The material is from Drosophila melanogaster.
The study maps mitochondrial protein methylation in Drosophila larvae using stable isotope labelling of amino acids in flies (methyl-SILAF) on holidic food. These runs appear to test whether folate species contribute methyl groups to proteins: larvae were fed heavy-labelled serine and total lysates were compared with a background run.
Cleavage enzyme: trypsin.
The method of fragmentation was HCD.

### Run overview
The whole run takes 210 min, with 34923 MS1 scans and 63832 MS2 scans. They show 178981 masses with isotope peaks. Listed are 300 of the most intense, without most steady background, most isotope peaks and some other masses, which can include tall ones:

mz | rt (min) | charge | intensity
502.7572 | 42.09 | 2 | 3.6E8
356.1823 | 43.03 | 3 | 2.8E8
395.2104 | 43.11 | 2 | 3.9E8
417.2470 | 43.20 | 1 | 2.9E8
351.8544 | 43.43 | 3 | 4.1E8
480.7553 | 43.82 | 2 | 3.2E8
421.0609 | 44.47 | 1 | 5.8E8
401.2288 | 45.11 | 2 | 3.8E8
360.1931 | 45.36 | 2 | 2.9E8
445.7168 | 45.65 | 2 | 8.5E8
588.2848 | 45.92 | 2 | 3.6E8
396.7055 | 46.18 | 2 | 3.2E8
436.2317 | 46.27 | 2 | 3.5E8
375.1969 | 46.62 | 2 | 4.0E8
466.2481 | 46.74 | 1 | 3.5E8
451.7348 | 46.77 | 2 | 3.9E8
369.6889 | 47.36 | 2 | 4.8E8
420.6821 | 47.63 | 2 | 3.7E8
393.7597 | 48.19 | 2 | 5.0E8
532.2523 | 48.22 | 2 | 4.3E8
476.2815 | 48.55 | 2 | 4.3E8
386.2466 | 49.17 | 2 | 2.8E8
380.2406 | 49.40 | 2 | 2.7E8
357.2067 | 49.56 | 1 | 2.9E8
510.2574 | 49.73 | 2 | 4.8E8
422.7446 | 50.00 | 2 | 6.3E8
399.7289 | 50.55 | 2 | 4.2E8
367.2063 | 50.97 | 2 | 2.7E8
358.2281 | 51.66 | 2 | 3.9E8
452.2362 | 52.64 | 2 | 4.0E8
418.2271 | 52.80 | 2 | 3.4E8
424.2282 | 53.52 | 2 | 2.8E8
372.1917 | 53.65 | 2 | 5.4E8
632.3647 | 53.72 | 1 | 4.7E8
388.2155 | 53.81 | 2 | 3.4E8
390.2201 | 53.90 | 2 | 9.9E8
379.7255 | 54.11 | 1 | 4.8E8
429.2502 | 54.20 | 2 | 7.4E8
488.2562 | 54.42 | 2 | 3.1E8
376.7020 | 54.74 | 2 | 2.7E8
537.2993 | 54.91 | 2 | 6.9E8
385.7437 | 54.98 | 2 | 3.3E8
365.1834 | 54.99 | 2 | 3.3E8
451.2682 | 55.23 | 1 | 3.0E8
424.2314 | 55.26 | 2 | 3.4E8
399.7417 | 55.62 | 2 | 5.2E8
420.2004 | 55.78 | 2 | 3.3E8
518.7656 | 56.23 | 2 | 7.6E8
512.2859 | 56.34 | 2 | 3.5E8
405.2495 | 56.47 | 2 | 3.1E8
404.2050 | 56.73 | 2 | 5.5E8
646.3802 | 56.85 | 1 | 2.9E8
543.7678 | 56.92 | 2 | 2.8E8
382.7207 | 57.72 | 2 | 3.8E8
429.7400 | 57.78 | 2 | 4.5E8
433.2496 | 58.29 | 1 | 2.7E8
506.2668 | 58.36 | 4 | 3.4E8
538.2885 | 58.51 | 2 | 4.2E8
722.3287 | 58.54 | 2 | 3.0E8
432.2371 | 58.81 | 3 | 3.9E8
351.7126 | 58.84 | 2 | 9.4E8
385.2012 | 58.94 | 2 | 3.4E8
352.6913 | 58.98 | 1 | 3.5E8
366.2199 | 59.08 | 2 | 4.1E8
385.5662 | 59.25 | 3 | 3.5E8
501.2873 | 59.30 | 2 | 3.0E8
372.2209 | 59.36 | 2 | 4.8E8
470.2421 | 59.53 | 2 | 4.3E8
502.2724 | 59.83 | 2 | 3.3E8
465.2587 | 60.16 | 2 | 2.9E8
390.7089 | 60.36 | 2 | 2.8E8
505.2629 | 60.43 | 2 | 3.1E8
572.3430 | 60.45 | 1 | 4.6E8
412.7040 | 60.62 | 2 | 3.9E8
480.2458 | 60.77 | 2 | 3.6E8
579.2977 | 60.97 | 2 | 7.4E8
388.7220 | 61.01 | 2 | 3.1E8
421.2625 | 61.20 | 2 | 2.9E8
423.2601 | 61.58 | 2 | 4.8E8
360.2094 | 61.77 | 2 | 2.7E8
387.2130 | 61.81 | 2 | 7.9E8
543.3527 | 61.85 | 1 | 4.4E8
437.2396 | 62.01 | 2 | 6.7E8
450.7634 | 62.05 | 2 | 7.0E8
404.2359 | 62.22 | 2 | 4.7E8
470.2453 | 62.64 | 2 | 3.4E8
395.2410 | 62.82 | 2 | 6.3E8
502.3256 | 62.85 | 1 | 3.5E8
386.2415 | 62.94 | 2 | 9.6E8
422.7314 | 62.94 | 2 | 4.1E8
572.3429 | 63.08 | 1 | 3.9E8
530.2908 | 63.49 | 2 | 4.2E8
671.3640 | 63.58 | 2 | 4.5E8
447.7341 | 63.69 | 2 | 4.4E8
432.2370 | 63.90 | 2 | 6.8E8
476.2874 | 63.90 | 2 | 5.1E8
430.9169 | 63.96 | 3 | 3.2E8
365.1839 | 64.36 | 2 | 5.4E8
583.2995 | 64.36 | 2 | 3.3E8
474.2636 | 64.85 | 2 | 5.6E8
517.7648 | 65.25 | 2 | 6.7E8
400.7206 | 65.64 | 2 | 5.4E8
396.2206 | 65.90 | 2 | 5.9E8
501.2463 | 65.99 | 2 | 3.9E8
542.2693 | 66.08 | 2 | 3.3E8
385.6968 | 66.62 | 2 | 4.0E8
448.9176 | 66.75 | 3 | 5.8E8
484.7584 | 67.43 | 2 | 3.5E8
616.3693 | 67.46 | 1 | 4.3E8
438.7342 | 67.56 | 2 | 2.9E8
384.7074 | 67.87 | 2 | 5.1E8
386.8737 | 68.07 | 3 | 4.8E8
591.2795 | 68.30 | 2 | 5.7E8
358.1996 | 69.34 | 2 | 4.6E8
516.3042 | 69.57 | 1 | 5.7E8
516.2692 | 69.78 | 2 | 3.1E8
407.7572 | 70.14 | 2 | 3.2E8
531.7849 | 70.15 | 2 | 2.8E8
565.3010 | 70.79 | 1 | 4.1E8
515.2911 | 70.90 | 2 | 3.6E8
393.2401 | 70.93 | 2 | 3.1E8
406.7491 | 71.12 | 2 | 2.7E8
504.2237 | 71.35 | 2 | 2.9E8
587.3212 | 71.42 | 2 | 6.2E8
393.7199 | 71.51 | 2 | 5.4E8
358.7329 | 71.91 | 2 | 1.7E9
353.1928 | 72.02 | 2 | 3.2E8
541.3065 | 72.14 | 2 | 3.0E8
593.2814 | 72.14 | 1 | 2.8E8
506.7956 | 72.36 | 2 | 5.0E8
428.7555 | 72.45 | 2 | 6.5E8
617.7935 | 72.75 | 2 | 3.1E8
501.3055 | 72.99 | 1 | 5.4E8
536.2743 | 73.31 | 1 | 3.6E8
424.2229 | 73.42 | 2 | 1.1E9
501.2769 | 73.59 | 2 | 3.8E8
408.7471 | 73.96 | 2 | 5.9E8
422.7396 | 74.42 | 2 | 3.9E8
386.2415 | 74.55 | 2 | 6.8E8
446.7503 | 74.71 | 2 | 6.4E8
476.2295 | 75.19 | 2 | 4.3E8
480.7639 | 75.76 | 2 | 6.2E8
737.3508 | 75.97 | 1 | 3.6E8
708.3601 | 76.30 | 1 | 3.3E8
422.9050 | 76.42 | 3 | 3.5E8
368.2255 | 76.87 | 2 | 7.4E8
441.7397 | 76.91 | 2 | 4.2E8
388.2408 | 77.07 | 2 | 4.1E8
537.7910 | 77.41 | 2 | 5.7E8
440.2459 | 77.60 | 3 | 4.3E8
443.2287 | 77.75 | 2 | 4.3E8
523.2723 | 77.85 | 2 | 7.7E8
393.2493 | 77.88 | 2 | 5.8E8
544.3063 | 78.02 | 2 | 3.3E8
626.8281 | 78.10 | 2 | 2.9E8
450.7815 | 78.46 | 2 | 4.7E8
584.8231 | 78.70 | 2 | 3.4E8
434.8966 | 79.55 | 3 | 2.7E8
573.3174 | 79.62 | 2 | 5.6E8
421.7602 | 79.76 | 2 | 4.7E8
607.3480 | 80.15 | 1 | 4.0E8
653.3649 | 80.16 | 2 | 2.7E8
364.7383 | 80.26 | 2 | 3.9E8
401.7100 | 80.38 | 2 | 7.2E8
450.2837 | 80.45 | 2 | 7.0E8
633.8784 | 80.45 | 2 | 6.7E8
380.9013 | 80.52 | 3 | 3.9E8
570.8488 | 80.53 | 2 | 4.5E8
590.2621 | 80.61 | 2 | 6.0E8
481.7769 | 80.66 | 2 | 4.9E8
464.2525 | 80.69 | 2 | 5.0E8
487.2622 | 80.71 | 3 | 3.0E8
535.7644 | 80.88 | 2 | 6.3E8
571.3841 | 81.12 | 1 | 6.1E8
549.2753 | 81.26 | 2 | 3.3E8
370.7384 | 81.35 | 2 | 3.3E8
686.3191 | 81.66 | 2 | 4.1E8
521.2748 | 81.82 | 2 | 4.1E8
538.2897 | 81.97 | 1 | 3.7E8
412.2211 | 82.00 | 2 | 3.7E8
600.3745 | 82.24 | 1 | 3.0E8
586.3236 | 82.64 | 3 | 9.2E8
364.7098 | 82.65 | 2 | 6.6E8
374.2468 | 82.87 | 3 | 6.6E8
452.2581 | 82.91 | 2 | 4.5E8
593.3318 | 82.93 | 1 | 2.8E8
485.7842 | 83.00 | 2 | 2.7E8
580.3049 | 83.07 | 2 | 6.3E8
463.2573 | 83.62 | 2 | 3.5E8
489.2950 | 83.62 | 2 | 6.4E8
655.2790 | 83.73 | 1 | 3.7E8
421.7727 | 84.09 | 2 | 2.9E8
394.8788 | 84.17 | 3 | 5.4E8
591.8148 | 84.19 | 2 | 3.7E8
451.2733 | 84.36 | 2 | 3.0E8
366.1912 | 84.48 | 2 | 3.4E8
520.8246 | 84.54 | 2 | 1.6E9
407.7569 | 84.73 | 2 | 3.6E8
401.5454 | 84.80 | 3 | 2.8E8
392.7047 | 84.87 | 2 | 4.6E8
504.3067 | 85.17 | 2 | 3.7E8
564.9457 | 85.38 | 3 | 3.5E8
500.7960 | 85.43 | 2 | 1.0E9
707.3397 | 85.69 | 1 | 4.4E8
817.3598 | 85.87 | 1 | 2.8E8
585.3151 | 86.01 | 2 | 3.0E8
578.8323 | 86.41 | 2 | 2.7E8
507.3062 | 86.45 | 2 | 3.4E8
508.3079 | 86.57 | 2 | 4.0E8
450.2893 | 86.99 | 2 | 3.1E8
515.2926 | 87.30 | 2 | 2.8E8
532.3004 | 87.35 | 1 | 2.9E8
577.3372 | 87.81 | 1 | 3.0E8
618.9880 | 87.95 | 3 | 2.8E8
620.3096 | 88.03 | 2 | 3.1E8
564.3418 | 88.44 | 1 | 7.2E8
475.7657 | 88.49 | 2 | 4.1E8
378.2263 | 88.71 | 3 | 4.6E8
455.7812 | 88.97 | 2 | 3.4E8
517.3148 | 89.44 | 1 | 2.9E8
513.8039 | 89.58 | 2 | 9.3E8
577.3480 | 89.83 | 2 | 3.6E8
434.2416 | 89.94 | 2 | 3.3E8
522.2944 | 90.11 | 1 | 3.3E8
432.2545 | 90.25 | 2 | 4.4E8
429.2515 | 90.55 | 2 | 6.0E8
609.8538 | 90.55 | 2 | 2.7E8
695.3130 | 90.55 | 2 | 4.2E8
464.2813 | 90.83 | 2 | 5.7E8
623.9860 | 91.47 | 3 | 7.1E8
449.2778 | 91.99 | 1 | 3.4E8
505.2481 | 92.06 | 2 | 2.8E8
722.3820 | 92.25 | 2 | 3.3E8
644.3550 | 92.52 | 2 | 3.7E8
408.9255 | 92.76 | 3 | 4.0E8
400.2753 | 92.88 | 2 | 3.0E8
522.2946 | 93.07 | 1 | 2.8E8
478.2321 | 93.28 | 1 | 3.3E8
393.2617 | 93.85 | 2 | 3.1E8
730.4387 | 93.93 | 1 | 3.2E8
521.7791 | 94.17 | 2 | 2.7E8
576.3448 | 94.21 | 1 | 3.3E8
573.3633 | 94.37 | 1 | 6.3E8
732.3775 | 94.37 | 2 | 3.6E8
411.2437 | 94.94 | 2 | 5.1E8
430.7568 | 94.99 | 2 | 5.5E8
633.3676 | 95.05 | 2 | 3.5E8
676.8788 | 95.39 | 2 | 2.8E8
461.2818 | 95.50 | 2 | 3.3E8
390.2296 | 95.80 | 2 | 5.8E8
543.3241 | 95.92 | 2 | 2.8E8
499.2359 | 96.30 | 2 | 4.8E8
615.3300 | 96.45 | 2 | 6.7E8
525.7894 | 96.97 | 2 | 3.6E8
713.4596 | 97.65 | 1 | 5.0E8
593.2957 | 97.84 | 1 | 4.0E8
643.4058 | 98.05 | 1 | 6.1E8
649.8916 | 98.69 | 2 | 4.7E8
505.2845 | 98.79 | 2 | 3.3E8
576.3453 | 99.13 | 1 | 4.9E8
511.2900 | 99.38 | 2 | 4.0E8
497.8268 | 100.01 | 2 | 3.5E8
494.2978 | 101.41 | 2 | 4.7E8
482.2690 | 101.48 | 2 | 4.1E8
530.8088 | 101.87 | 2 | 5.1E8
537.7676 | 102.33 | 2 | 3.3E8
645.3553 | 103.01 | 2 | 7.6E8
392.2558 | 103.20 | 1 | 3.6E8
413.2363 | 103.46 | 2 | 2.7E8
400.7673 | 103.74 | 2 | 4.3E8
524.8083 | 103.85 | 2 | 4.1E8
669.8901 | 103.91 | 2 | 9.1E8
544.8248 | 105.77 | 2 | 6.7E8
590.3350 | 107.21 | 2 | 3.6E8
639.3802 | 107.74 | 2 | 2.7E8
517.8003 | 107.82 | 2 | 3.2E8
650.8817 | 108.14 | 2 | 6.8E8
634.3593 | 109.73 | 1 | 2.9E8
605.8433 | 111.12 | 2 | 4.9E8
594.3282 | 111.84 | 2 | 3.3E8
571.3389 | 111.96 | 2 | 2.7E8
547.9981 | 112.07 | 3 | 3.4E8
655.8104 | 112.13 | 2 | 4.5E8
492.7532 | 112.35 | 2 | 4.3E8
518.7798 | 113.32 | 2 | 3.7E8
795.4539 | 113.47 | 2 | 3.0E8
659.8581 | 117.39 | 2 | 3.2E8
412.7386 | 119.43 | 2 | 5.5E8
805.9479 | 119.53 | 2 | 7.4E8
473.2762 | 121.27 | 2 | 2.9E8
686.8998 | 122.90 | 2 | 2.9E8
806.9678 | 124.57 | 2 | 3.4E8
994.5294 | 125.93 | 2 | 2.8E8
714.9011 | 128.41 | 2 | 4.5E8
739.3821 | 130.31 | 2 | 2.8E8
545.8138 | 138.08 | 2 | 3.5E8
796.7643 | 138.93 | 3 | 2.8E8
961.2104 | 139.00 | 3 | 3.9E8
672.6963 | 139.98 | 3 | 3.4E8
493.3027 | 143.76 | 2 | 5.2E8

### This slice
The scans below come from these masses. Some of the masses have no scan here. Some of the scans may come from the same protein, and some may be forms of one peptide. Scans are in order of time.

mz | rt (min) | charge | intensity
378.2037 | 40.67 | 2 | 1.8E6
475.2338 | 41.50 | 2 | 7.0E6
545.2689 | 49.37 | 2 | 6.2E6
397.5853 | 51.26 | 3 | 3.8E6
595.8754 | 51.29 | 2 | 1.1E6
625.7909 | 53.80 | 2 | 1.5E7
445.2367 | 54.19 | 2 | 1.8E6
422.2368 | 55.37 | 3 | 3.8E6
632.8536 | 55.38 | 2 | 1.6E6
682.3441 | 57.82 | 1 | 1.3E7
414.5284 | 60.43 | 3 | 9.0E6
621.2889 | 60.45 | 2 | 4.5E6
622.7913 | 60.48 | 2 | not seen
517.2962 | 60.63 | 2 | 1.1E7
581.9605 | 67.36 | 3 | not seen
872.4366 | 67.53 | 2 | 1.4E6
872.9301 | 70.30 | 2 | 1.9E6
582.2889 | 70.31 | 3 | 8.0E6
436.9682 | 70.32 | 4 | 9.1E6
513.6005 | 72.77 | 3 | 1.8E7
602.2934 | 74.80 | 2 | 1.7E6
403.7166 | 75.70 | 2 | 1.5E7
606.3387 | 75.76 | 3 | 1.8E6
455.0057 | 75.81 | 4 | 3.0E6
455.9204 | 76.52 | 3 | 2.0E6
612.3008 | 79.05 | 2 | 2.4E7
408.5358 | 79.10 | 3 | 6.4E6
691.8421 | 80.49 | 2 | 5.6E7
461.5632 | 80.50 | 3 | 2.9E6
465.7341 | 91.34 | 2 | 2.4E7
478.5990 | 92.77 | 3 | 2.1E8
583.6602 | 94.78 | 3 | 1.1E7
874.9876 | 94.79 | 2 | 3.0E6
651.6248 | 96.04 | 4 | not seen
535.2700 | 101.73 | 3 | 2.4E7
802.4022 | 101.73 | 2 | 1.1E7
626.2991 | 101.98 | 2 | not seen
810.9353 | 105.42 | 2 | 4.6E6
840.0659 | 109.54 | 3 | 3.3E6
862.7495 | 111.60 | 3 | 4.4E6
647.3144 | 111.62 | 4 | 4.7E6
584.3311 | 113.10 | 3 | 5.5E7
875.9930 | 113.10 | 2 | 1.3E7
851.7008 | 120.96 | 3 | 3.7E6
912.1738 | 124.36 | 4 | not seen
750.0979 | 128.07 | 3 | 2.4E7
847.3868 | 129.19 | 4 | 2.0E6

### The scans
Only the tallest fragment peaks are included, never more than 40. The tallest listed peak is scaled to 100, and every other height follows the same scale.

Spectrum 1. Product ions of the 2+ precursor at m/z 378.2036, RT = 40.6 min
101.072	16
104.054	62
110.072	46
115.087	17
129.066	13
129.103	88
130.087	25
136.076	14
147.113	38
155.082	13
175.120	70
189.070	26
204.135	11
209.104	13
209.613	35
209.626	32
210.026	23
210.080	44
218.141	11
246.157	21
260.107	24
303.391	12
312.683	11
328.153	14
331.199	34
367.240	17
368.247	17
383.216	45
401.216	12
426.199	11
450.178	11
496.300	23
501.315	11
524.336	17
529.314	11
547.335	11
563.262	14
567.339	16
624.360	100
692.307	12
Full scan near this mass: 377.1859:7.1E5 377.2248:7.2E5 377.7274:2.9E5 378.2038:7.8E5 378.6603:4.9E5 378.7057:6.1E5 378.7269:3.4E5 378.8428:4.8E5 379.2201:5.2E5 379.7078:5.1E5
Annotation: 175.12 (y1), 246.16 (y2), 383.22 (y3), 496.30 (y4), 567.34 (y5), 624.36 (y6), 312.68 (y6²⁺), 189.07 (b2), 260.11 (b3), 101.07 (internal GA-CO), 129.07 (internal GA), 209.10 (internal HA), 104.05 (M immonium), 110.07 (H immonium)
Call: MGAIHAR
Reliability: almost certain, 99%

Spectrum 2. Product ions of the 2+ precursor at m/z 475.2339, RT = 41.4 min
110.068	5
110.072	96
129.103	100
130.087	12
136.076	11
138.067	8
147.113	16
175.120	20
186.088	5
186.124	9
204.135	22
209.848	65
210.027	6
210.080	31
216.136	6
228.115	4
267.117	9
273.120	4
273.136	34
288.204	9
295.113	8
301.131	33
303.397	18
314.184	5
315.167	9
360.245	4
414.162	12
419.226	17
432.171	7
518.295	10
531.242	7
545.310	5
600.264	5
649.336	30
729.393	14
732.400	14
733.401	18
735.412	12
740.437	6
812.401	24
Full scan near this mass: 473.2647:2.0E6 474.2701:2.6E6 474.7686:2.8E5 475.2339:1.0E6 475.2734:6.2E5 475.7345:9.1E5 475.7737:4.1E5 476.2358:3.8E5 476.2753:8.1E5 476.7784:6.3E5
Annotation: 147.11 (y1), 204.14 (y2), 419.23 (y4), 518.30 (y5), 649.34 (y6), 812.40 (y7), 301.13 (b2), 432.17 (b3), 531.24 (b4), 129.10 (y1-H2O), 130.09 (y1-NH3), 186.12 (y2-H2O), 314.18 (y3-H2O), 315.17 (y3-NH3), 414.16 (b3-H2O), 600.26 (b5-H2O), 273.14 (a2), 186.09 (internal QG), 267.12 (internal YM-CO), 273.12 (internal SQG), 295.11 (internal YM), 110.07 (H immonium), 136.08 (Y immonium)
Call: HYMVSQGK
Reliability: almost certain, 99%

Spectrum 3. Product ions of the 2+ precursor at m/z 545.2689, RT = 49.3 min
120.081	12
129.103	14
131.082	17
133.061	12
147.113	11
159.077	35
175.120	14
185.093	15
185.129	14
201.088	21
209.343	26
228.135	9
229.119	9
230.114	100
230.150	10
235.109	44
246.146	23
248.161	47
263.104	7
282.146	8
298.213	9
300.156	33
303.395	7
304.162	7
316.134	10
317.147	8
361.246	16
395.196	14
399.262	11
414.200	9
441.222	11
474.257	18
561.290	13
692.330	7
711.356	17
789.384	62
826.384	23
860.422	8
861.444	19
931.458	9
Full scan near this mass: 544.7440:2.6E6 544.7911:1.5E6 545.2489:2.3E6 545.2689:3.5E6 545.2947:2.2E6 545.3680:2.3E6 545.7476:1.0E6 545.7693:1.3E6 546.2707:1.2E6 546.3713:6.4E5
Annotation: 147.11 (y1), 248.16 (y2), 474.26 (y4), 561.29 (y5), 692.33 (y6), 789.38 (y7), 395.20 (y7²⁺), 860.42 (y8), 931.46 (y9), 159.08 (b2), 230.11 (b3), 129.10 (y1-H2O), 230.15 (y2-H2O), 131.08 (a2), 185.09 (internal SP), 316.13 (internal PMS)
Call: SAAAPMSPETK
Reliability: almost certain, 99%

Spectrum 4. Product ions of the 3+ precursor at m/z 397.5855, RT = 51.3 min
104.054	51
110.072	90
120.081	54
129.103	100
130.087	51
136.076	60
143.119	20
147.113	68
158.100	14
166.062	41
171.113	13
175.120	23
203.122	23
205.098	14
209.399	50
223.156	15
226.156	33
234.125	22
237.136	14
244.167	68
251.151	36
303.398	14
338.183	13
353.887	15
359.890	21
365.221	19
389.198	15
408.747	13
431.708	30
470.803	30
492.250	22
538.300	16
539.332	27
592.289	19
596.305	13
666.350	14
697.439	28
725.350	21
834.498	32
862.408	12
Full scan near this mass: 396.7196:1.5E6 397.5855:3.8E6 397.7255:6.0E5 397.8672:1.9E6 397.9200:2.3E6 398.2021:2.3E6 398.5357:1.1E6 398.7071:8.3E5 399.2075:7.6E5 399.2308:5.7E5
Annotation: 147.11 (y1), 244.17 (y2), 470.80 (y8²⁺), 539.33 (y9²⁺), 359.89 (y9³⁺), 251.15 (b2), 834.50 (b7), 129.10 (y1-H2O), 130.09 (y1-NH3), 226.16 (y2-H2O), 408.75 (b7-H2O²⁺), 223.16 (a2), 110.07 (H immonium)
Call: IHAIRDKLPK
Reliability: highly likely, 95%

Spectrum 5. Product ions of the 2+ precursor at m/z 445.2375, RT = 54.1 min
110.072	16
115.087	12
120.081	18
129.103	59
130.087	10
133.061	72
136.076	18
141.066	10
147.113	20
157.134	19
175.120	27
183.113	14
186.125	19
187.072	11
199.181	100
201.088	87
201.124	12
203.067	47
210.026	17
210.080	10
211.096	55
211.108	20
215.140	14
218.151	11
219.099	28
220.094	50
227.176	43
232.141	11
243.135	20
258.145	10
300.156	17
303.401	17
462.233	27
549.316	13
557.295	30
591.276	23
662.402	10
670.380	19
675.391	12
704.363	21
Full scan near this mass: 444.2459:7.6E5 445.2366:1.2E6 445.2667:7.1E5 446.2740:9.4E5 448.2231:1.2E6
Annotation: 133.06 (y1), 220.09 (y2), 258.15 (b2), 557.30 (b5), 670.38 (b6), 203.07 (y2-NH3), 300.16 (internal LDA)
Call: KELDAISN
Reliability: almost certain, 98%

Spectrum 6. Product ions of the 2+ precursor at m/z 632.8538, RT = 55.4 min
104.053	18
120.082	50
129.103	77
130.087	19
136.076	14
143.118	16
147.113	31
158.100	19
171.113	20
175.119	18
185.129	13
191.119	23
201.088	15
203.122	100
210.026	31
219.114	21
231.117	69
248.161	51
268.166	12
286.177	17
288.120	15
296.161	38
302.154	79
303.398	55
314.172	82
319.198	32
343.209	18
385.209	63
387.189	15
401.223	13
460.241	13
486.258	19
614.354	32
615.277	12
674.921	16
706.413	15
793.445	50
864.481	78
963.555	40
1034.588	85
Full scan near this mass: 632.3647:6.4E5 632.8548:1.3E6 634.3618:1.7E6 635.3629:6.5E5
Annotation: 147.11 (y1), 706.41 (y7), 793.45 (y8), 864.48 (y9), 963.56 (y10), 1034.59 (y11), 231.12 (b2), 302.15 (b3), 401.22 (b4), 129.10 (y1-H2O), 130.09 (y1-NH3), 203.12 (a2), 143.12 (internal VA-CO), 171.11 (internal VA), 104.05 (M immonium)
Call: MVAVASSSGSLKK
Reliability: almost certain, 99%

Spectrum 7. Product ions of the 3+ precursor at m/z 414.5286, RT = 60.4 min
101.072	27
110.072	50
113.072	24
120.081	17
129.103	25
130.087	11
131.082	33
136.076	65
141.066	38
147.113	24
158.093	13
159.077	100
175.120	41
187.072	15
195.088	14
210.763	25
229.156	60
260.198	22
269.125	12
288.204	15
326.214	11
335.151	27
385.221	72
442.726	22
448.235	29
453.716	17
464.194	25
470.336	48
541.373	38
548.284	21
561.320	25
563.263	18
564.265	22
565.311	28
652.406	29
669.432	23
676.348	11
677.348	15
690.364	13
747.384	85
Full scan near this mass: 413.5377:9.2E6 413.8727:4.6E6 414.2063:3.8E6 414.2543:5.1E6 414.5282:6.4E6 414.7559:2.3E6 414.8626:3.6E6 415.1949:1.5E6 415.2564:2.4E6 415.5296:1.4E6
Annotation: 175.12 (y1), 288.20 (y2), 448.24 (y3), 561.32 (y4), 690.36 (y5), 747.38 (y6), 442.73 (y7²⁺), 187.07 (b2), 158.09 (y1-NH3), 159.08 (a2), 110.07 (H immonium)
Call: DANGHGELC[Carbamidomethyl]IR
Reliability: almost certain, 99%
Likely also present: RLDYQVEC[Carbamidomethyl]R (3+), giving 335.15 (y2), 385.22 (b3), 464.19 (y3), 548.28 (b4), 563.26 (y4), 676.35 (b5)

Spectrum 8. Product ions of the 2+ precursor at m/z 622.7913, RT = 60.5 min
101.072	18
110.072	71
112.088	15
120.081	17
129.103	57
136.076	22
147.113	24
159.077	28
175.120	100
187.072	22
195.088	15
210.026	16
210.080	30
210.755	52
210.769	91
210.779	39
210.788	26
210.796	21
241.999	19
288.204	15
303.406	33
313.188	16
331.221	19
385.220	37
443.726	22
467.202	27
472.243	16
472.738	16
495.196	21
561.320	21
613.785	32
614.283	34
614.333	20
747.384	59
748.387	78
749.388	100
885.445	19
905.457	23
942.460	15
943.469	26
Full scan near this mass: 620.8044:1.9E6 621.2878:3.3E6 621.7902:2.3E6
Annotation: 175.12 (y1), 288.20 (y2), 561.32 (y4), 747.38 (y6), 187.07 (b2), 495.20 (b5), 159.08 (a2), 467.20 (a5), 110.07 (H immonium), 112.09 (R-NH3 immonium), 748.39 (y6 isotope), 749.39 (y6 2nd isotope)
Call: DANGHGELC[Carbamidomethyl]IR selected as M+3
Reliability: more likely than not, 65%
Next best: DAN[Deamidated]GHGELC[Carbamidomethyl]IR selected as M+2 (less likely, 25%)
Either deamidation, or the instrument picked a heavier isotope.

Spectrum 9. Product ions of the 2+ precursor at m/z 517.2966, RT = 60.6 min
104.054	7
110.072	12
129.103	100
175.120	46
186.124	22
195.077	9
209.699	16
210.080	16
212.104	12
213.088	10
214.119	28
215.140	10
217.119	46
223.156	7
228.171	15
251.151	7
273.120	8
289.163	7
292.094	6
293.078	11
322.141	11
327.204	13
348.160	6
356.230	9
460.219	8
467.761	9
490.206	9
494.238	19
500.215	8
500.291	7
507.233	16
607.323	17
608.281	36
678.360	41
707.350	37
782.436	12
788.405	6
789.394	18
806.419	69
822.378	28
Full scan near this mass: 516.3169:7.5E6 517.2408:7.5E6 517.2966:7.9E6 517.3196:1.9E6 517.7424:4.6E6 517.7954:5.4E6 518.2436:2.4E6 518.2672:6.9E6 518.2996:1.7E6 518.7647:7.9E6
Annotation: 175.12 (y1), 494.24 (y4), 607.32 (y5), 678.36 (y6), 806.42 (y7), 467.76 (y8²⁺), 228.17 (b2), 356.23 (b3), 273.12 (y2-NH3), 788.41 (y7-H2O), 789.39 (y7-NH3)
Call: VKQALGFDR
Reliability: almost certain, 99%

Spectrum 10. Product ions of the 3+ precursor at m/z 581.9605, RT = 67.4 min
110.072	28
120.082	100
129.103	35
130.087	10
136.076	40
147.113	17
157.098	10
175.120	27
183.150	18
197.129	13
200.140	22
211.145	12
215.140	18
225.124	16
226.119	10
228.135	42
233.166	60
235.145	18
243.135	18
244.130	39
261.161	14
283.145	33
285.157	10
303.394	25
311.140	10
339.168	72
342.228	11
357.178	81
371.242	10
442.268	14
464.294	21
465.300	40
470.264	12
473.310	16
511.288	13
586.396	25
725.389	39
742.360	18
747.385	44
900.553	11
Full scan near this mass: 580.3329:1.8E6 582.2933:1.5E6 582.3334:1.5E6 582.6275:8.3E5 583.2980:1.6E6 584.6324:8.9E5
Annotation: 175.12 (y1), 747.39 (y6), 742.36 (y13²⁺), 261.16 (b2), 233.17 (a2), 110.07 (H immonium), 120.08 (F immonium)
Call: FINKDANGHGELC[Carbamidomethyl]IR
Reliability: about even, 60%

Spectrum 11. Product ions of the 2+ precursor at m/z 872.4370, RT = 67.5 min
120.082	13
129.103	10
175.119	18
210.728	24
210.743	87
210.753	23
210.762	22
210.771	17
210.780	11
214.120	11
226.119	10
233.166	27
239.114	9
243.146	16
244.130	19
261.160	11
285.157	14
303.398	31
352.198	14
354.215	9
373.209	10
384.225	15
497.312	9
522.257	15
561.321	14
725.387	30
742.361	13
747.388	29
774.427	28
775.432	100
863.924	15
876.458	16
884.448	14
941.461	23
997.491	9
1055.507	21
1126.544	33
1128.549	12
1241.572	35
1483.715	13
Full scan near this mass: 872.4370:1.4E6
Compared with scan 7, the neutral mass is about 502.30 Da heavier. Recurring here: scan 7's y1, y4 and y6.
Annotation: 175.12 (y1), 561.32 (y4), 747.39 (y6), 884.45 (y7), 941.46 (y8), 1055.51 (y9), 1126.54 (y10), 1241.57 (y11), 1483.72 (y13), 742.36 (y13²⁺), 261.16 (b2), 997.49 (b9), 243.15 (b2-H2O), 233.17 (a2), 863.92 (p-NH3²⁺), 120.08 (F immonium)
Call: FINKDANGHGELC[Carbamidomethyl]IR
Reliability: almost certain, 99%

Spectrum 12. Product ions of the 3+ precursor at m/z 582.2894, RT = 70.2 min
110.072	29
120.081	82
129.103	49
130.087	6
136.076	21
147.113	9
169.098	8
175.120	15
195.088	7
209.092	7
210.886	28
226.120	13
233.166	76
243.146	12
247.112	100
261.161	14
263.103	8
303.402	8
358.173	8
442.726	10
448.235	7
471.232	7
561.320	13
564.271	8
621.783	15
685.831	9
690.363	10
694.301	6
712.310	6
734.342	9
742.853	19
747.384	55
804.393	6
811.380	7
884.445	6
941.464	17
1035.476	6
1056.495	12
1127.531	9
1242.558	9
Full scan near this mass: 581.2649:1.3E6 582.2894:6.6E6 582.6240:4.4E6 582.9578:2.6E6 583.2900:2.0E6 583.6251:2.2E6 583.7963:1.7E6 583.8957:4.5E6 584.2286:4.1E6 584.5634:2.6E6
Against scan 11, this peptide measures about 0.99 Da heavier. Shared peaks include that scan's b2, y1, y4, y6, y7 and y8. Shifted by that mass, divided by the ion's charge: that scan's y9 to 1056.50, y10 to 1127.53, y11 to 1242.56, y13²⁺ to 742.85.
Annotation: 175.12 (y1), 448.24 (y3), 561.32 (y4), 690.36 (y5), 747.38 (y6), 884.45 (y7), 442.73 (y7²⁺), 941.46 (y8), 471.23 (y8²⁺), 1056.50 (y9), 1127.53 (y10), 564.27 (y10²⁺), 1242.56 (y11), 621.78 (y11²⁺), 685.83 (y12²⁺), 742.85 (y13²⁺), 261.16 (b2), 804.39 (b7), 734.34 (y13-NH3²⁺), 233.17 (a2), 195.09 (internal GH), 243.15 (internal NK), 358.17 (internal NKD), 110.07 (H immonium), 120.08 (F immonium)
Call: FINKDAN[Deamidated]GHGELC[Carbamidomethyl]IR
Reliability: almost certain, 99%

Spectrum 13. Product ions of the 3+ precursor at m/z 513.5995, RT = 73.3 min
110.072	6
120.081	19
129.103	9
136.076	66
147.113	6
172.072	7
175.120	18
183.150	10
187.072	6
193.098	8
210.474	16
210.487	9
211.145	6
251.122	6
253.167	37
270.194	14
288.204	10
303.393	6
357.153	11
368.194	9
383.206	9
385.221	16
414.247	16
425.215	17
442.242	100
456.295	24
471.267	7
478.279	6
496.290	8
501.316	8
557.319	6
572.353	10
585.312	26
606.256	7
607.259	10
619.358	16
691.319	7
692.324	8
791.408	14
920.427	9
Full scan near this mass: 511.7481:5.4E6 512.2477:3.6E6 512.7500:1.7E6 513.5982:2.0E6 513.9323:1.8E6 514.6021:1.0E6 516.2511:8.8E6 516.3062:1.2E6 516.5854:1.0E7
Annotation: 175.12 (y1), 288.20 (y2), 456.30 (y4), 619.36 (y5), 791.41 (y7), 471.27 (b4), 585.31 (b5), 920.43 (b8), 270.19 (y2-H2O), 557.32 (a5), 136.08 (Y immonium)
Call: RTVNNYGDYPALR
Reliability: almost certain, 99%

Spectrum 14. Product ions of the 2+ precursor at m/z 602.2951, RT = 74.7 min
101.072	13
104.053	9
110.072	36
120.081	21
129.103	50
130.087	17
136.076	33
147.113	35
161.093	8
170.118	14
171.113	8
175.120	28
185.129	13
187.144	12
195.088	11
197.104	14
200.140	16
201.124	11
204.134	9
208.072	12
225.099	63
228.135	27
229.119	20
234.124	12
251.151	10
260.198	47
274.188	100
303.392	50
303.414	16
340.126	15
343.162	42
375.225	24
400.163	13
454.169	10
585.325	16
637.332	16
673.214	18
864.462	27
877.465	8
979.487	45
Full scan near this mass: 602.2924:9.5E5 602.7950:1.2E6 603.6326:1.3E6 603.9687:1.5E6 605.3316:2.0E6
Annotation: 175.12 (y1), 274.19 (y2), 637.33 (y5), 864.46 (y7), 979.49 (y8), 225.10 (b2), 340.13 (b3), 454.17 (b4), 197.10 (a2), 343.16 (internal DNI), 110.07 (H immonium), 120.08 (F immonium)
Call: SHDNITFDVR
Reliability: almost certain, 99%

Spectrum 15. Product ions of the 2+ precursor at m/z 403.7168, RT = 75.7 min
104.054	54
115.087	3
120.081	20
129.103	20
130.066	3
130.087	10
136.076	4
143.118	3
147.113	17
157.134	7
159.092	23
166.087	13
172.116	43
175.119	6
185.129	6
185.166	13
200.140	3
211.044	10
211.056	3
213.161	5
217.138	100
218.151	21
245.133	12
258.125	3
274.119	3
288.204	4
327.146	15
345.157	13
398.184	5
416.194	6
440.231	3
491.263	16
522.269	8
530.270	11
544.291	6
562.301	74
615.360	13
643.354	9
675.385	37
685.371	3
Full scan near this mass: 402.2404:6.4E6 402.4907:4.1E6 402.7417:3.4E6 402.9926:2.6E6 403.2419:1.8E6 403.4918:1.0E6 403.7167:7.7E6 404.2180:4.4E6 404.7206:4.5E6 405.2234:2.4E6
Annotation: 147.11 (y1), 218.15 (y2), 491.26 (y4), 562.30 (y5), 675.39 (y6), 245.13 (b2), 129.10 (y1-H2O), 130.09 (y1-NH3), 200.14 (y2-H2O), 544.29 (y5-H2O), 217.14 (a2), 157.13 (internal LA-CO), 185.13 (internal LA), 258.13 (internal WA), 274.12 (internal SW), 327.15 (internal ASW-H2O), 345.16 (internal ASW), 416.19 (internal ASWA), 104.05 (M immonium), 159.09 (W immonium)
Call: MLASWAK
Reliability: almost certain, 99%

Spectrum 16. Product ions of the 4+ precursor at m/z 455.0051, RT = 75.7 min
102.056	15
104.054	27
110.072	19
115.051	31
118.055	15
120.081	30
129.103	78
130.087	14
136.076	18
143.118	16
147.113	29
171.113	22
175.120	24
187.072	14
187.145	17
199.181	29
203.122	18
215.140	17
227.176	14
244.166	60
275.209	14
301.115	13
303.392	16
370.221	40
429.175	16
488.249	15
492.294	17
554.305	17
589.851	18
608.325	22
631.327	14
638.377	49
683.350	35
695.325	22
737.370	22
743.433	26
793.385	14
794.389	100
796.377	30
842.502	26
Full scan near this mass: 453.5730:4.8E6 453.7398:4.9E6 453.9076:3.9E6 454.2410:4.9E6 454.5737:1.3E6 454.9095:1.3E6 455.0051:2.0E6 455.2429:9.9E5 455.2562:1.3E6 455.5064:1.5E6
Annotation: 147.11 (y1), 275.21 (y2), 589.85 (y10²⁺), 638.38 (y11²⁺), 429.18 (b5), 129.10 (y1-H2O), 130.09 (y1-NH3), 743.43 (y13-NH3²⁺), 102.06 (E immonium), 110.07 (H immonium)
Call: AGGENIPPVHIENTIKK
Reliability: highly likely, 90%

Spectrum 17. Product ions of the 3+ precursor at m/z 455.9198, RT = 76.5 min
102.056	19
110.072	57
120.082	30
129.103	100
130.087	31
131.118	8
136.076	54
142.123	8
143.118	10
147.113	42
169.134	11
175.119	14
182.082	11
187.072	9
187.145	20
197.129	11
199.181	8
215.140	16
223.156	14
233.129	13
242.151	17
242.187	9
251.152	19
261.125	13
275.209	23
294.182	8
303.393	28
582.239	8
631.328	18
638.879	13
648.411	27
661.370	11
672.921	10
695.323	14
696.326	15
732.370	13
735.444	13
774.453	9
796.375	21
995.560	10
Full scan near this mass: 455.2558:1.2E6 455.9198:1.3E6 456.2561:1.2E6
Annotation: 147.11 (y1), 275.21 (y2), 648.41 (y5), 735.44 (y6), 995.56 (y8), 242.15 (b2), 129.10 (y1-H2O), 130.09 (y1-NH3), 102.06 (E immonium), 136.08 (Y immonium)
Call: IQEPYSPYLKK
Reliability: almost certain, 99%

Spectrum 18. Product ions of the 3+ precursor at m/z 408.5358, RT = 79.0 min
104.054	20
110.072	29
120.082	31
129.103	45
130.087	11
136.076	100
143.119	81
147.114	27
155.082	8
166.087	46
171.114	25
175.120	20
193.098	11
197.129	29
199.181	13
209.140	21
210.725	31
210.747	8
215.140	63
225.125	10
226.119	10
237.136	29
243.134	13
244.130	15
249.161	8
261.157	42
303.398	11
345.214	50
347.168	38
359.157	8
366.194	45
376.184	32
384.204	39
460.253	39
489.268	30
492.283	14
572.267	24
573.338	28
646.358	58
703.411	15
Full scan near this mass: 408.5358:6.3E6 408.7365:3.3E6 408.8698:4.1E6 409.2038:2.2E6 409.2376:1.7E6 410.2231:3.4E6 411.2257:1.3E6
Annotation: 147.11 (y1), 261.16 (y2), 376.18 (y3), 489.27 (y4), 237.14 (b2), 384.20 (b3), 572.27 (b5), 129.10 (y1-H2O), 130.09 (y1-NH3), 244.13 (y2-NH3), 359.16 (y3-NH3), 366.19 (b3-H2O), 209.14 (a2), 104.05 (M immonium), 110.07 (H immonium), 120.08 (F immonium), 136.08 (Y immonium)
Call: HVFMGYIDNK
Reliability: almost certain, 99%

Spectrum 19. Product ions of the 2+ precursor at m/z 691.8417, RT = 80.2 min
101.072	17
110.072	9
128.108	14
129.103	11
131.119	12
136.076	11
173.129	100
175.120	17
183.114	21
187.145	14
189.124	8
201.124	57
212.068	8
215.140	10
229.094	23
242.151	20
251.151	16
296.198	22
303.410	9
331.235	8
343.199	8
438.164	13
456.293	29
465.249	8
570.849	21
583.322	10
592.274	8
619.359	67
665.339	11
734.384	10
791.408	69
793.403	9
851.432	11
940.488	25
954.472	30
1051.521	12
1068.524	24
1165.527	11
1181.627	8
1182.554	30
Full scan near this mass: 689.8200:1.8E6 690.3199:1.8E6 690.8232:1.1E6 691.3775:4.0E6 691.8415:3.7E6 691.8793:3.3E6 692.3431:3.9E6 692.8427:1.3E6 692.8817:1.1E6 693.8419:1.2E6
Compared with scan 13, the neutral mass is about 156.11 Da lighter. Shared peaks include that scan's y1, y4, y5 and y7.
Annotation: 175.12 (y1), 456.29 (y4), 619.36 (y5), 734.38 (y6), 791.41 (y7), 954.47 (y8), 1068.52 (y9), 1182.55 (y10), 201.12 (b2), 592.27 (b5), 1165.53 (y10-NH3), 183.11 (b2-H2O), 173.13 (a2), 229.09 (internal NN), 136.08 (Y immonium)
Call: TVNNYGDYPALR
Reliability: almost certain, 99%

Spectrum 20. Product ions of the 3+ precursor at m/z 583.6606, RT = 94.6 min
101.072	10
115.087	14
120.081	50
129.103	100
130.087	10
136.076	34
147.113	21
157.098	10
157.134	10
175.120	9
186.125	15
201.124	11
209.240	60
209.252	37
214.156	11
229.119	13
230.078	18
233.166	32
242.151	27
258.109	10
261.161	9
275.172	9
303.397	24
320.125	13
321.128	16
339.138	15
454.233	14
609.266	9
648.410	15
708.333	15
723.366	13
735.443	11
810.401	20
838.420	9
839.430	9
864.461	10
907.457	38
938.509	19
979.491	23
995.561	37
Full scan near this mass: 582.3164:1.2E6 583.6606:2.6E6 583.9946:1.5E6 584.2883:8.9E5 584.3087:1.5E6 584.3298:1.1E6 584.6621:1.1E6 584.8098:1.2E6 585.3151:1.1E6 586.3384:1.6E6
Against scan 17, this peptide measures about 383.22 Da heavier. The peaks in common include that scan's y1, y5, y6 and y8.
Annotation: 147.11 (y1), 648.41 (y5), 735.44 (y6), 995.56 (y8), 129.10 (y1-H2O), 130.09 (y1-NH3), 115.09 (a2), 101.07 (Q immonium), 136.08 (Y immonium)
Call: AAIQIQEPYSPYLKK
Reliability: highly likely, 90%

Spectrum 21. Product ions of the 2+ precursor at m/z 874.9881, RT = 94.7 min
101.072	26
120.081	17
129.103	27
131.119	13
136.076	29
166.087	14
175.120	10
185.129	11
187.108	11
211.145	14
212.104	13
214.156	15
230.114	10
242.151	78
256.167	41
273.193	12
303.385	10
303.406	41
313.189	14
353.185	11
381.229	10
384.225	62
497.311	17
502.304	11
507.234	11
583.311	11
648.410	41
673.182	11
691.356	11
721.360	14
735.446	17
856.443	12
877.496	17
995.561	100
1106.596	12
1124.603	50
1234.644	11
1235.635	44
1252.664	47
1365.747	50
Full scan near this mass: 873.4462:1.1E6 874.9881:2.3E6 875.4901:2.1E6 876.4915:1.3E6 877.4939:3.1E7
The same neutral mass as scan 20, at another charge and at about the same time. The peaks in common include scan 20's y5, y6 and y8.
Annotation: 648.41 (y5), 735.45 (y6), 995.56 (y8), 1124.60 (y9), 1252.66 (y10), 1365.75 (y11), 256.17 (b3), 384.23 (b4), 497.31 (b5), 129.10 (y1-H2O), 1106.60 (y9-H2O), 1234.64 (y10-H2O), 1235.64 (y10-NH3), 185.13 (internal AI), 214.16 (internal IQ-CO), 242.15 (internal IQ), 313.19 (internal AIQ), 502.30 (internal PYLK), 721.36 (internal PYSPYL), 101.07 (Q immonium), 136.08 (Y immonium)
Call: AAIQIQEPYSPYLKK
Reliability: almost certain, 99%

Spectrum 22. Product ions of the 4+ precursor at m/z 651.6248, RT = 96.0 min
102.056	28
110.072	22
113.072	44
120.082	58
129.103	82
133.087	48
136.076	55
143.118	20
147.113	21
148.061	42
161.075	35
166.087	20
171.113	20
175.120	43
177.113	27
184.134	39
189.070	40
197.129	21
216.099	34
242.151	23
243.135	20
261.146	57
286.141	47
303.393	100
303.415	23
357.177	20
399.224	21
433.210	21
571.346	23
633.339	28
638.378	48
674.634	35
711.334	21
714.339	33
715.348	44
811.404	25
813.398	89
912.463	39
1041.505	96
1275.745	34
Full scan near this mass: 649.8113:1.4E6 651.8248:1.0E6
Annotation: 147.11 (y1), 1275.75 (y11), 638.38 (y11²⁺), 571.35 (b5), 129.10 (y1-H2O), 102.06 (E immonium), 110.07 (H immonium)
Call: SKEIIITAGGENIPPVHIENTIKK selected as M+2
Reliability: about even, 60%

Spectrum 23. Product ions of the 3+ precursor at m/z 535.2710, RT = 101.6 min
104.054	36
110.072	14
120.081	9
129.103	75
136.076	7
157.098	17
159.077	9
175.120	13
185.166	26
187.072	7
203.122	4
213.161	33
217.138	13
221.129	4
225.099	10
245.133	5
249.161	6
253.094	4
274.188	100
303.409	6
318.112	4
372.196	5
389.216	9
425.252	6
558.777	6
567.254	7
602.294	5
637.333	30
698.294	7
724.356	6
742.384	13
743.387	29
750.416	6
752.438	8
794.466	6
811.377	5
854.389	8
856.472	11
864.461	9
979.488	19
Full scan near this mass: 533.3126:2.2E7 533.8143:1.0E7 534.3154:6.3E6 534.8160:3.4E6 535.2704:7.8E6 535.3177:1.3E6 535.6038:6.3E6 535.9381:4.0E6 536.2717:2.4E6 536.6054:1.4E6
Against scan 14, the neutral mass is about 400.22 Da heavier. Shared peaks include that scan's y1, y2, y5, y7 and y8. Shifted by that mass: that scan's b4 to 854.39 (b8 here).
Annotation: 175.12 (y1), 274.19 (y2), 389.22 (y3), 637.33 (y5), 750.42 (y6), 864.46 (y7), 979.49 (y8), 558.78 (y9²⁺), 602.29 (y10²⁺), 724.36 (y12²⁺), 157.10 (b2), 854.39 (b8), 129.10 (a2), 217.14 (internal ML-CO), 225.10 (internal SH), 245.13 (internal ML), 253.09 (internal HD), 104.05 (M immonium), 110.07 (H immonium), 120.08 (F immonium)
Call: GVMLSHDNITFDVR
Reliability: almost certain, 99%

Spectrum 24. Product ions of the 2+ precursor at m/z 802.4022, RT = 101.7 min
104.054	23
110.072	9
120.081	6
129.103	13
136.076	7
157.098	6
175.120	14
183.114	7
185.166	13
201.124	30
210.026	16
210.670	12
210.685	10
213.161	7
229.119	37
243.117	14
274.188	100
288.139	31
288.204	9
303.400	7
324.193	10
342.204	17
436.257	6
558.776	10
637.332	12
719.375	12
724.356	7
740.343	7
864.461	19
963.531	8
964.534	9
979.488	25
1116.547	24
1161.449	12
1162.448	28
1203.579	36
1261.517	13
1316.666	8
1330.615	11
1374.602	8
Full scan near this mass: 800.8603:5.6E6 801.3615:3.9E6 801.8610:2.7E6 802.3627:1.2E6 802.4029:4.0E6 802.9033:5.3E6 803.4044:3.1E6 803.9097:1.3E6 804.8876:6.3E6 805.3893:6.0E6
The same neutral mass as scan 23, in a different charge state and at about the same time. The peaks in common include scan 23's b2, y1, y2, y5, y7, y8, y9²⁺ and y12²⁺.
Annotation: 175.12 (y1), 274.19 (y2), 637.33 (y5), 864.46 (y7), 979.49 (y8), 1116.55 (y9), 558.78 (y9²⁺), 1203.58 (y10), 1316.67 (y11), 724.36 (y12²⁺), 157.10 (b2), 288.14 (b3), 740.34 (b7), 1330.62 (b12), 129.10 (a2), 183.11 (internal LS-H2O), 201.12 (internal LS), 104.05 (M immonium), 110.07 (H immonium), 120.08 (F immonium)
Call: GVMLSHDNITFDVR
Reliability: almost certain, 99%

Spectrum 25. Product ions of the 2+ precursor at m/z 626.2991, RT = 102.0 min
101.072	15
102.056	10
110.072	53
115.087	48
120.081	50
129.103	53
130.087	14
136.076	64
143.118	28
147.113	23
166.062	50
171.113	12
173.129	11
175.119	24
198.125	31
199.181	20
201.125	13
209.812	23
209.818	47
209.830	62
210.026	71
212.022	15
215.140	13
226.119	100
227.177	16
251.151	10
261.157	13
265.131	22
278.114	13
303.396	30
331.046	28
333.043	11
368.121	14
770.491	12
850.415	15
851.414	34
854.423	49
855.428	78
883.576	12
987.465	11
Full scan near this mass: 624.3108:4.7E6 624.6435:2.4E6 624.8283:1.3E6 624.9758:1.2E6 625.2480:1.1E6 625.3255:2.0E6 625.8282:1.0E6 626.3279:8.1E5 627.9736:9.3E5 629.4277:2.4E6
Annotation: 147.11 (y1), 261.16 (y2), 987.47 (y8), 166.06 (b1), 265.13 (b2), 129.10 (y1-H2O), 130.09 (y1-NH3), 110.07 (H immonium), 120.08 (F immonium), 136.08 (Y immonium)
Call: [Formyl]-HVFMGYIDNK
Reliability: about even, 40%

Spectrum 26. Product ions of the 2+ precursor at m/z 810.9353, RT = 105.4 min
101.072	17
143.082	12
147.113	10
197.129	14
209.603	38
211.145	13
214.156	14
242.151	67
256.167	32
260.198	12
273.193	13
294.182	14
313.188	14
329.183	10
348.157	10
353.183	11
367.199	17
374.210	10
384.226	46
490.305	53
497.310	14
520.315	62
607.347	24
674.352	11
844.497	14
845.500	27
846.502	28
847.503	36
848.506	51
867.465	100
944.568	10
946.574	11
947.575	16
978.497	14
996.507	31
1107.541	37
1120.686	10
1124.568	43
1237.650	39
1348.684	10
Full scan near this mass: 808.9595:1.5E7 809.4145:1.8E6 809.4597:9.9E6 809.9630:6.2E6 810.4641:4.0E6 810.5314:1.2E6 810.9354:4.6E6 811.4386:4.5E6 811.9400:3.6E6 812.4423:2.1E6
Against scan 20, the neutral mass is about 128.10 Da lighter. Shared peaks include scan 20's y1. Moved by the same mass: scan 20's y5 to 520.32 (y4 here), y6 to 607.35 (y5 here), y8 to 867.47 (y7 here).
Annotation: 147.11 (y1), 260.20 (y2), 520.32 (y4), 607.35 (y5), 867.47 (y7), 996.51 (y8), 1124.57 (y9), 1237.65 (y10), 143.08 (b2), 256.17 (b3), 384.23 (b4), 497.31 (b5), 978.50 (y8-H2O), 1107.54 (y9-NH3), 1348.68 (y11-NH3), 674.35 (y11-H2O²⁺), 367.20 (b4-NH3), 214.16 (internal IQ-CO), 242.15 (internal IQ), 313.19 (internal AIQ), 348.16 (internal PYS), 374.21 (internal PYL), 101.07 (Q immonium)
Call: AAIQIQEPYSPYLK
Reliability: almost certain, 99%

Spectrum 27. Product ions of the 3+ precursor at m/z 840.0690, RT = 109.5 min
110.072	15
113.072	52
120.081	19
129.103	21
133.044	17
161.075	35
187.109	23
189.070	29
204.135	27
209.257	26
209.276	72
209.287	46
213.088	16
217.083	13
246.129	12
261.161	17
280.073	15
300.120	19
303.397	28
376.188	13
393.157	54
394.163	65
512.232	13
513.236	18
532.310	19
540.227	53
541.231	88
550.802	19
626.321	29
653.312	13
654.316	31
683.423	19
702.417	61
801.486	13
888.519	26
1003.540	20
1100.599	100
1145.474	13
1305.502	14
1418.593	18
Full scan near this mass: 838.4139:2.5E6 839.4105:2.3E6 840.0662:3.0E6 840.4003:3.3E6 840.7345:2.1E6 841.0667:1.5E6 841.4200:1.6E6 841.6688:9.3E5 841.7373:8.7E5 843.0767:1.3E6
Annotation: 204.14 (y2), 532.31 (y5), 702.42 (y7), 801.49 (y8), 888.52 (y9), 1003.54 (y10), 1100.60 (y11), 550.80 (y11²⁺), 189.07 (b2), 1145.47 (b11), 1305.50 (b12), 1418.59 (b13), 129.10 (y1-H2O), 187.11 (y2-NH3), 161.08 (a2), 300.12 (internal PDS), 512.23 (internal C[Carbamidomethyl]HTI), 110.07 (H immonium), 133.04 (C(cam) immonium)
Call: GMSETAGC[Carbamidomethyl]HTIC[Carbamidomethyl]LPDSVGLNTIGK
Reliability: highly likely, 90%

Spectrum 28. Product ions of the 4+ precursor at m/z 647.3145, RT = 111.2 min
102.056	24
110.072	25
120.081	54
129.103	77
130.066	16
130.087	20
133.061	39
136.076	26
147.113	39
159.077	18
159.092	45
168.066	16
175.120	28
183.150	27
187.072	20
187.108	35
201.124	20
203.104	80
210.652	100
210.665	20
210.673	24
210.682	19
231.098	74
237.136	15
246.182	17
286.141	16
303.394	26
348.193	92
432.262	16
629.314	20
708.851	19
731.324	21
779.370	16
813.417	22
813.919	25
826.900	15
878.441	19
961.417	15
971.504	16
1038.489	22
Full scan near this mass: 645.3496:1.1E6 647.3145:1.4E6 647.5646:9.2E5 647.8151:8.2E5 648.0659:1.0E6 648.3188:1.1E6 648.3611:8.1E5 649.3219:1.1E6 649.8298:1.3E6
Annotation: 147.11 (y1), 246.18 (y2), 432.26 (y3), 971.50 (y8), 813.42 (y14²⁺), 231.10 (b2), 961.42 (b9), 129.10 (y1-H2O), 130.09 (y1-NH3), 203.10 (a2), 102.06 (E immonium), 110.07 (H immonium), 159.09 (W immonium), 813.92 (y14²⁺ isotope)
Call: TEVDKDSGEPLDELSHESSVWVK
Reliability: highly likely, 90%

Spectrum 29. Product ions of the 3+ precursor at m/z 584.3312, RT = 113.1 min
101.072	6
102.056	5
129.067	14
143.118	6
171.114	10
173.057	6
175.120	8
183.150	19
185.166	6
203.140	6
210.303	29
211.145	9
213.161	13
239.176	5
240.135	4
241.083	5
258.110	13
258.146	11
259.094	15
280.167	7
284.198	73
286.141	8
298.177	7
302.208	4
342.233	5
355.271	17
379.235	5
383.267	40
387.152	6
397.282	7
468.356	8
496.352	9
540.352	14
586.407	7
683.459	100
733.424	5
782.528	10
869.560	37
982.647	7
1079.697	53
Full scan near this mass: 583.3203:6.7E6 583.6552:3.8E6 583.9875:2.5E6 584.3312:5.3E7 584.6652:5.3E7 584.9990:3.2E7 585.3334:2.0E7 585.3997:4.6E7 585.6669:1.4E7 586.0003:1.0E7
Annotation: 175.12 (y1), 586.41 (y5), 683.46 (y6), 342.23 (y6²⁺), 782.53 (y7), 869.56 (y8), 982.65 (y9), 1079.70 (y10), 540.35 (y10²⁺), 733.42 (y14²⁺), 173.06 (b2), 286.14 (b3), 258.15 (a3), 101.07 (internal GA-CO), 129.07 (internal GA), 143.12 (internal GI-CO), 171.11 (internal GI), 183.15 (internal PI-CO), 211.15 (internal PI), 241.08 (internal EE-H2O), 258.11 (internal GAE), 259.09 (internal EE), 280.17 (internal PIS-H2O), 284.20 (internal GLL), 298.18 (internal PIS), 355.27 (internal LLK), 387.15 (internal GAEE), 102.06 (E immonium)
Call: DGIGAEEPISVPGLLKR
Reliability: almost certain, 99%

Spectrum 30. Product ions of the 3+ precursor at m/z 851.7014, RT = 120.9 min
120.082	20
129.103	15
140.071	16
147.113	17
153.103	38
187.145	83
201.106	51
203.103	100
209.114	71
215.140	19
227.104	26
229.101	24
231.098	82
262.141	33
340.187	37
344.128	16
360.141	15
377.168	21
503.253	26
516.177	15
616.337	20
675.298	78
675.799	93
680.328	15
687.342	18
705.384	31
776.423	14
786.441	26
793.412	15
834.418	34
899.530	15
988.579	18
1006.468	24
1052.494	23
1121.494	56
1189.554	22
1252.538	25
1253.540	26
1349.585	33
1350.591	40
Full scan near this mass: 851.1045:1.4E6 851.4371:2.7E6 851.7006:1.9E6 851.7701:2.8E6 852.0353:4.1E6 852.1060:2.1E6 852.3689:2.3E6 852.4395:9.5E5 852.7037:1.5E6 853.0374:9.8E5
Annotation: 147.11 (y1), 262.14 (y2), 377.17 (y3), 680.33 (y6), 793.41 (y7), 1052.49 (y10), 1189.55 (y11), 231.10 (b2), 360.14 (b3), 129.10 (y1-H2O), 203.10 (a2), 120.08 (F immonium)
Call: TEESLDDDC[Carbamidomethyl]WLHSGDLGFVDDK
Reliability: highly likely, 90%

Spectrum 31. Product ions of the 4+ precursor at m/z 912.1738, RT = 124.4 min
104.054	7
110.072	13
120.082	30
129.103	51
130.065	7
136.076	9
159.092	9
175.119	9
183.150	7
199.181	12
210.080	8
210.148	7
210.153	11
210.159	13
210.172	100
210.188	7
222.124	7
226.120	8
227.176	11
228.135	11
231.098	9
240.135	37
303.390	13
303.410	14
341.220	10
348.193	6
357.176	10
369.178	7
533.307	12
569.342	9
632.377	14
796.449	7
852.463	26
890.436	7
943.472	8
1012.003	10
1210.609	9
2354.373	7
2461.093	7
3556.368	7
Annotation: 175.12 (y1), 533.31 (y5), 632.38 (y6), 852.46 (y8), 1210.61 (y11), 943.47 (y18²⁺), 1012.00 (y19²⁺), 240.14 (b2-H2O), 110.07 (H immonium), 120.08 (F immonium), 136.08 (Y immonium), 159.09 (W immonium)
Call: EKTEESLDDDC[Carbamidomethyl]WLHSGDLGFVDDKGYVSLTGR selected as M+2
Reliability: about even, 60%

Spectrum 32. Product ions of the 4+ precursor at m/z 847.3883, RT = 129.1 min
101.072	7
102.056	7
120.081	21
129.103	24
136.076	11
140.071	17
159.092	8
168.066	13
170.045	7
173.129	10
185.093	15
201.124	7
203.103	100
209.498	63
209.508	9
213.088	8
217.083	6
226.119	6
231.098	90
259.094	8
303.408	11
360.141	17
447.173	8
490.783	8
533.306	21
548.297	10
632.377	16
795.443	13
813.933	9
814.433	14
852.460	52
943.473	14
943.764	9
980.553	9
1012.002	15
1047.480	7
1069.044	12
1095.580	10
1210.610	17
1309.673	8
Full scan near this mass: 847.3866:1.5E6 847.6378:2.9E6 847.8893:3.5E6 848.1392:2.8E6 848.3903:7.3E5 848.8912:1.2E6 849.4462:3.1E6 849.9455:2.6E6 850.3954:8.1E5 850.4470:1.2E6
Relative to scan 30, the neutral mass is about 833.44 Da heavier. Shared peaks include that scan's b2 and b3. Moved by the same mass: that scan's y1 to 980.55 (y9 here), y2 to 1095.58 (y10 here), y3 to 1210.61 (y11 here).
Annotation: 533.31 (y5), 632.38 (y6), 795.44 (y7), 852.46 (y8), 980.55 (y9), 490.78 (y9²⁺), 1095.58 (y10), 548.30 (y10²⁺), 1210.61 (y11), 1309.67 (y12), 813.93 (y15²⁺), 943.47 (y18²⁺), 1012.00 (y19²⁺), 231.10 (b2), 360.14 (b3), 447.17 (b4), 213.09 (b2-H2O), 203.10 (a2), 173.13 (internal SL-CO), 201.12 (internal SL), 217.08 (internal ES), 259.09 (internal EE), 102.06 (E immonium), 120.08 (F immonium), 136.08 (Y immonium), 159.09 (W immonium), 814.43 (y15²⁺ isotope)
Call: TEESLDDDC[Carbamidomethyl]WLHSGDLGFVDDKGYVSLTGR
Reliability: highly likely, 90%

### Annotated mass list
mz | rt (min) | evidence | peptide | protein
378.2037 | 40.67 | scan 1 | MGAIHAR | bgm
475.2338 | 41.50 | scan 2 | HYMVSQGK | bgm
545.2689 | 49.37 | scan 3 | SAAAPMSPETK | bgm
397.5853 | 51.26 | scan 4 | IHAIRDKLPK | bgm
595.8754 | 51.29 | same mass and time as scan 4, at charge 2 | IHAIRDKLPK | bgm
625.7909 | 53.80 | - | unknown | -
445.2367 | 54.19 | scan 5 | KELDAISN | bgm
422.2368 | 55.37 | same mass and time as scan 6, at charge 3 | MVAVASSSGSLKK | bgm
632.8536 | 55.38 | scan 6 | MVAVASSSGSLKK | bgm
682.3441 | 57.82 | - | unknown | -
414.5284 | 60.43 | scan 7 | DANGHGELC[Carbamidomethyl]IR | bgm
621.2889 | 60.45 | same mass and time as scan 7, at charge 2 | DANGHGELC[Carbamidomethyl]IR | bgm
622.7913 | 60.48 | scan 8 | DANGHGELC[Carbamidomethyl]IR selected as M+3 (uncertain) | bgm
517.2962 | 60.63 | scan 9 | VKQALGFDR | bgm
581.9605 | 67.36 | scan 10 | FINKDANGHGELC[Carbamidomethyl]IR (uncertain) | bgm, if the peptide is right
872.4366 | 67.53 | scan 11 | FINKDANGHGELC[Carbamidomethyl]IR | bgm
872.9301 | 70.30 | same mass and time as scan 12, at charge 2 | FINKDAN[Deamidated]GHGELC[Carbamidomethyl]IR | bgm
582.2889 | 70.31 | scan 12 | FINKDAN[Deamidated]GHGELC[Carbamidomethyl]IR | bgm
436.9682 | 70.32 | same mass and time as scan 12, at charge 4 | FINKDAN[Deamidated]GHGELC[Carbamidomethyl]IR | bgm
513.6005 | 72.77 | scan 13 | RTVNNYGDYPALR | bgm
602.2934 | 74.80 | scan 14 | SHDNITFDVR | bgm
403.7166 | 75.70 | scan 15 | MLASWAK | bgm
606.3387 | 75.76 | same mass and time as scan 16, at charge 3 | AGGENIPPVHIENTIKK | bgm
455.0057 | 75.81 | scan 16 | AGGENIPPVHIENTIKK | bgm
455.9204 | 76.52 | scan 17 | IQEPYSPYLKK | bgm
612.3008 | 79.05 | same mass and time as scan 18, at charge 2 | HVFMGYIDNK | bgm
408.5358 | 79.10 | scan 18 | HVFMGYIDNK | bgm
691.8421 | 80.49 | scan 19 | TVNNYGDYPALR | bgm
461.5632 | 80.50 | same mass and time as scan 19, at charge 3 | TVNNYGDYPALR | bgm
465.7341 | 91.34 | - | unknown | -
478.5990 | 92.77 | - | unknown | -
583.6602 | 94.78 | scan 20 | AAIQIQEPYSPYLKK | bgm
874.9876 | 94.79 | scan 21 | AAIQIQEPYSPYLKK | bgm
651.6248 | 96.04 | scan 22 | SKEIIITAGGENIPPVHIENTIKK selected as M+2 (uncertain) | bgm, if the peptide is right
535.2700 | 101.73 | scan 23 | GVMLSHDNITFDVR | bgm
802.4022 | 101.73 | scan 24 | GVMLSHDNITFDVR | bgm
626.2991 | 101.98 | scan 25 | [Formyl]-HVFMGYIDNK (only a guess) | bgm, if the peptide is right
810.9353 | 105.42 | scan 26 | AAIQIQEPYSPYLK | bgm
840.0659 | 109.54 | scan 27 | GMSETAGC[Carbamidomethyl]HTIC[Carbamidomethyl]LPDSVGLNTIGK | bgm
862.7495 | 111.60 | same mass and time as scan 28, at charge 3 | TEVDKDSGEPLDELSHESSVWVK | bgm
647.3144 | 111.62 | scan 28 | TEVDKDSGEPLDELSHESSVWVK | bgm
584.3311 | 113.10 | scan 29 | DGIGAEEPISVPGLLKR | bgm
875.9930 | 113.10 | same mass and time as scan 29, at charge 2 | DGIGAEEPISVPGLLKR | bgm
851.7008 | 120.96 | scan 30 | TEESLDDDC[Carbamidomethyl]WLHSGDLGFVDDK | bgm
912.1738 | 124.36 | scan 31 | EKTEESLDDDC[Carbamidomethyl]WLHSGDLGFVDDKGYVSLTGR selected as M+2 (uncertain) | bgm, if the peptide is right
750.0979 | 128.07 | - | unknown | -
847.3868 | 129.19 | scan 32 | TEESLDDDC[Carbamidomethyl]WLHSGDLGFVDDKGYVSLTGR | bgm

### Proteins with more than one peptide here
- Scans 1, 2, 3, 4, 5, 6, 7, 8, 9, 11, 12, 13, 14, 15, 16, 17, 18, 19, 20, 21, 23, 24, 26, 27, 28, 29, 30 and 32: 24 peptides of Very long-chain-fatty-acid--CoA ligase bubblegum (bgm, Q9V3S9). These scans cover residues 38-66, 119-125, 163-172, 175-189, 238-251, 331-350, 356-363, 381-389, 395-405, 420-443, 452-466, 469-478, 481-510, 518-541 and 560-582 of its 666 residues. Scans 10, 22, 25 and 31 may belong here too.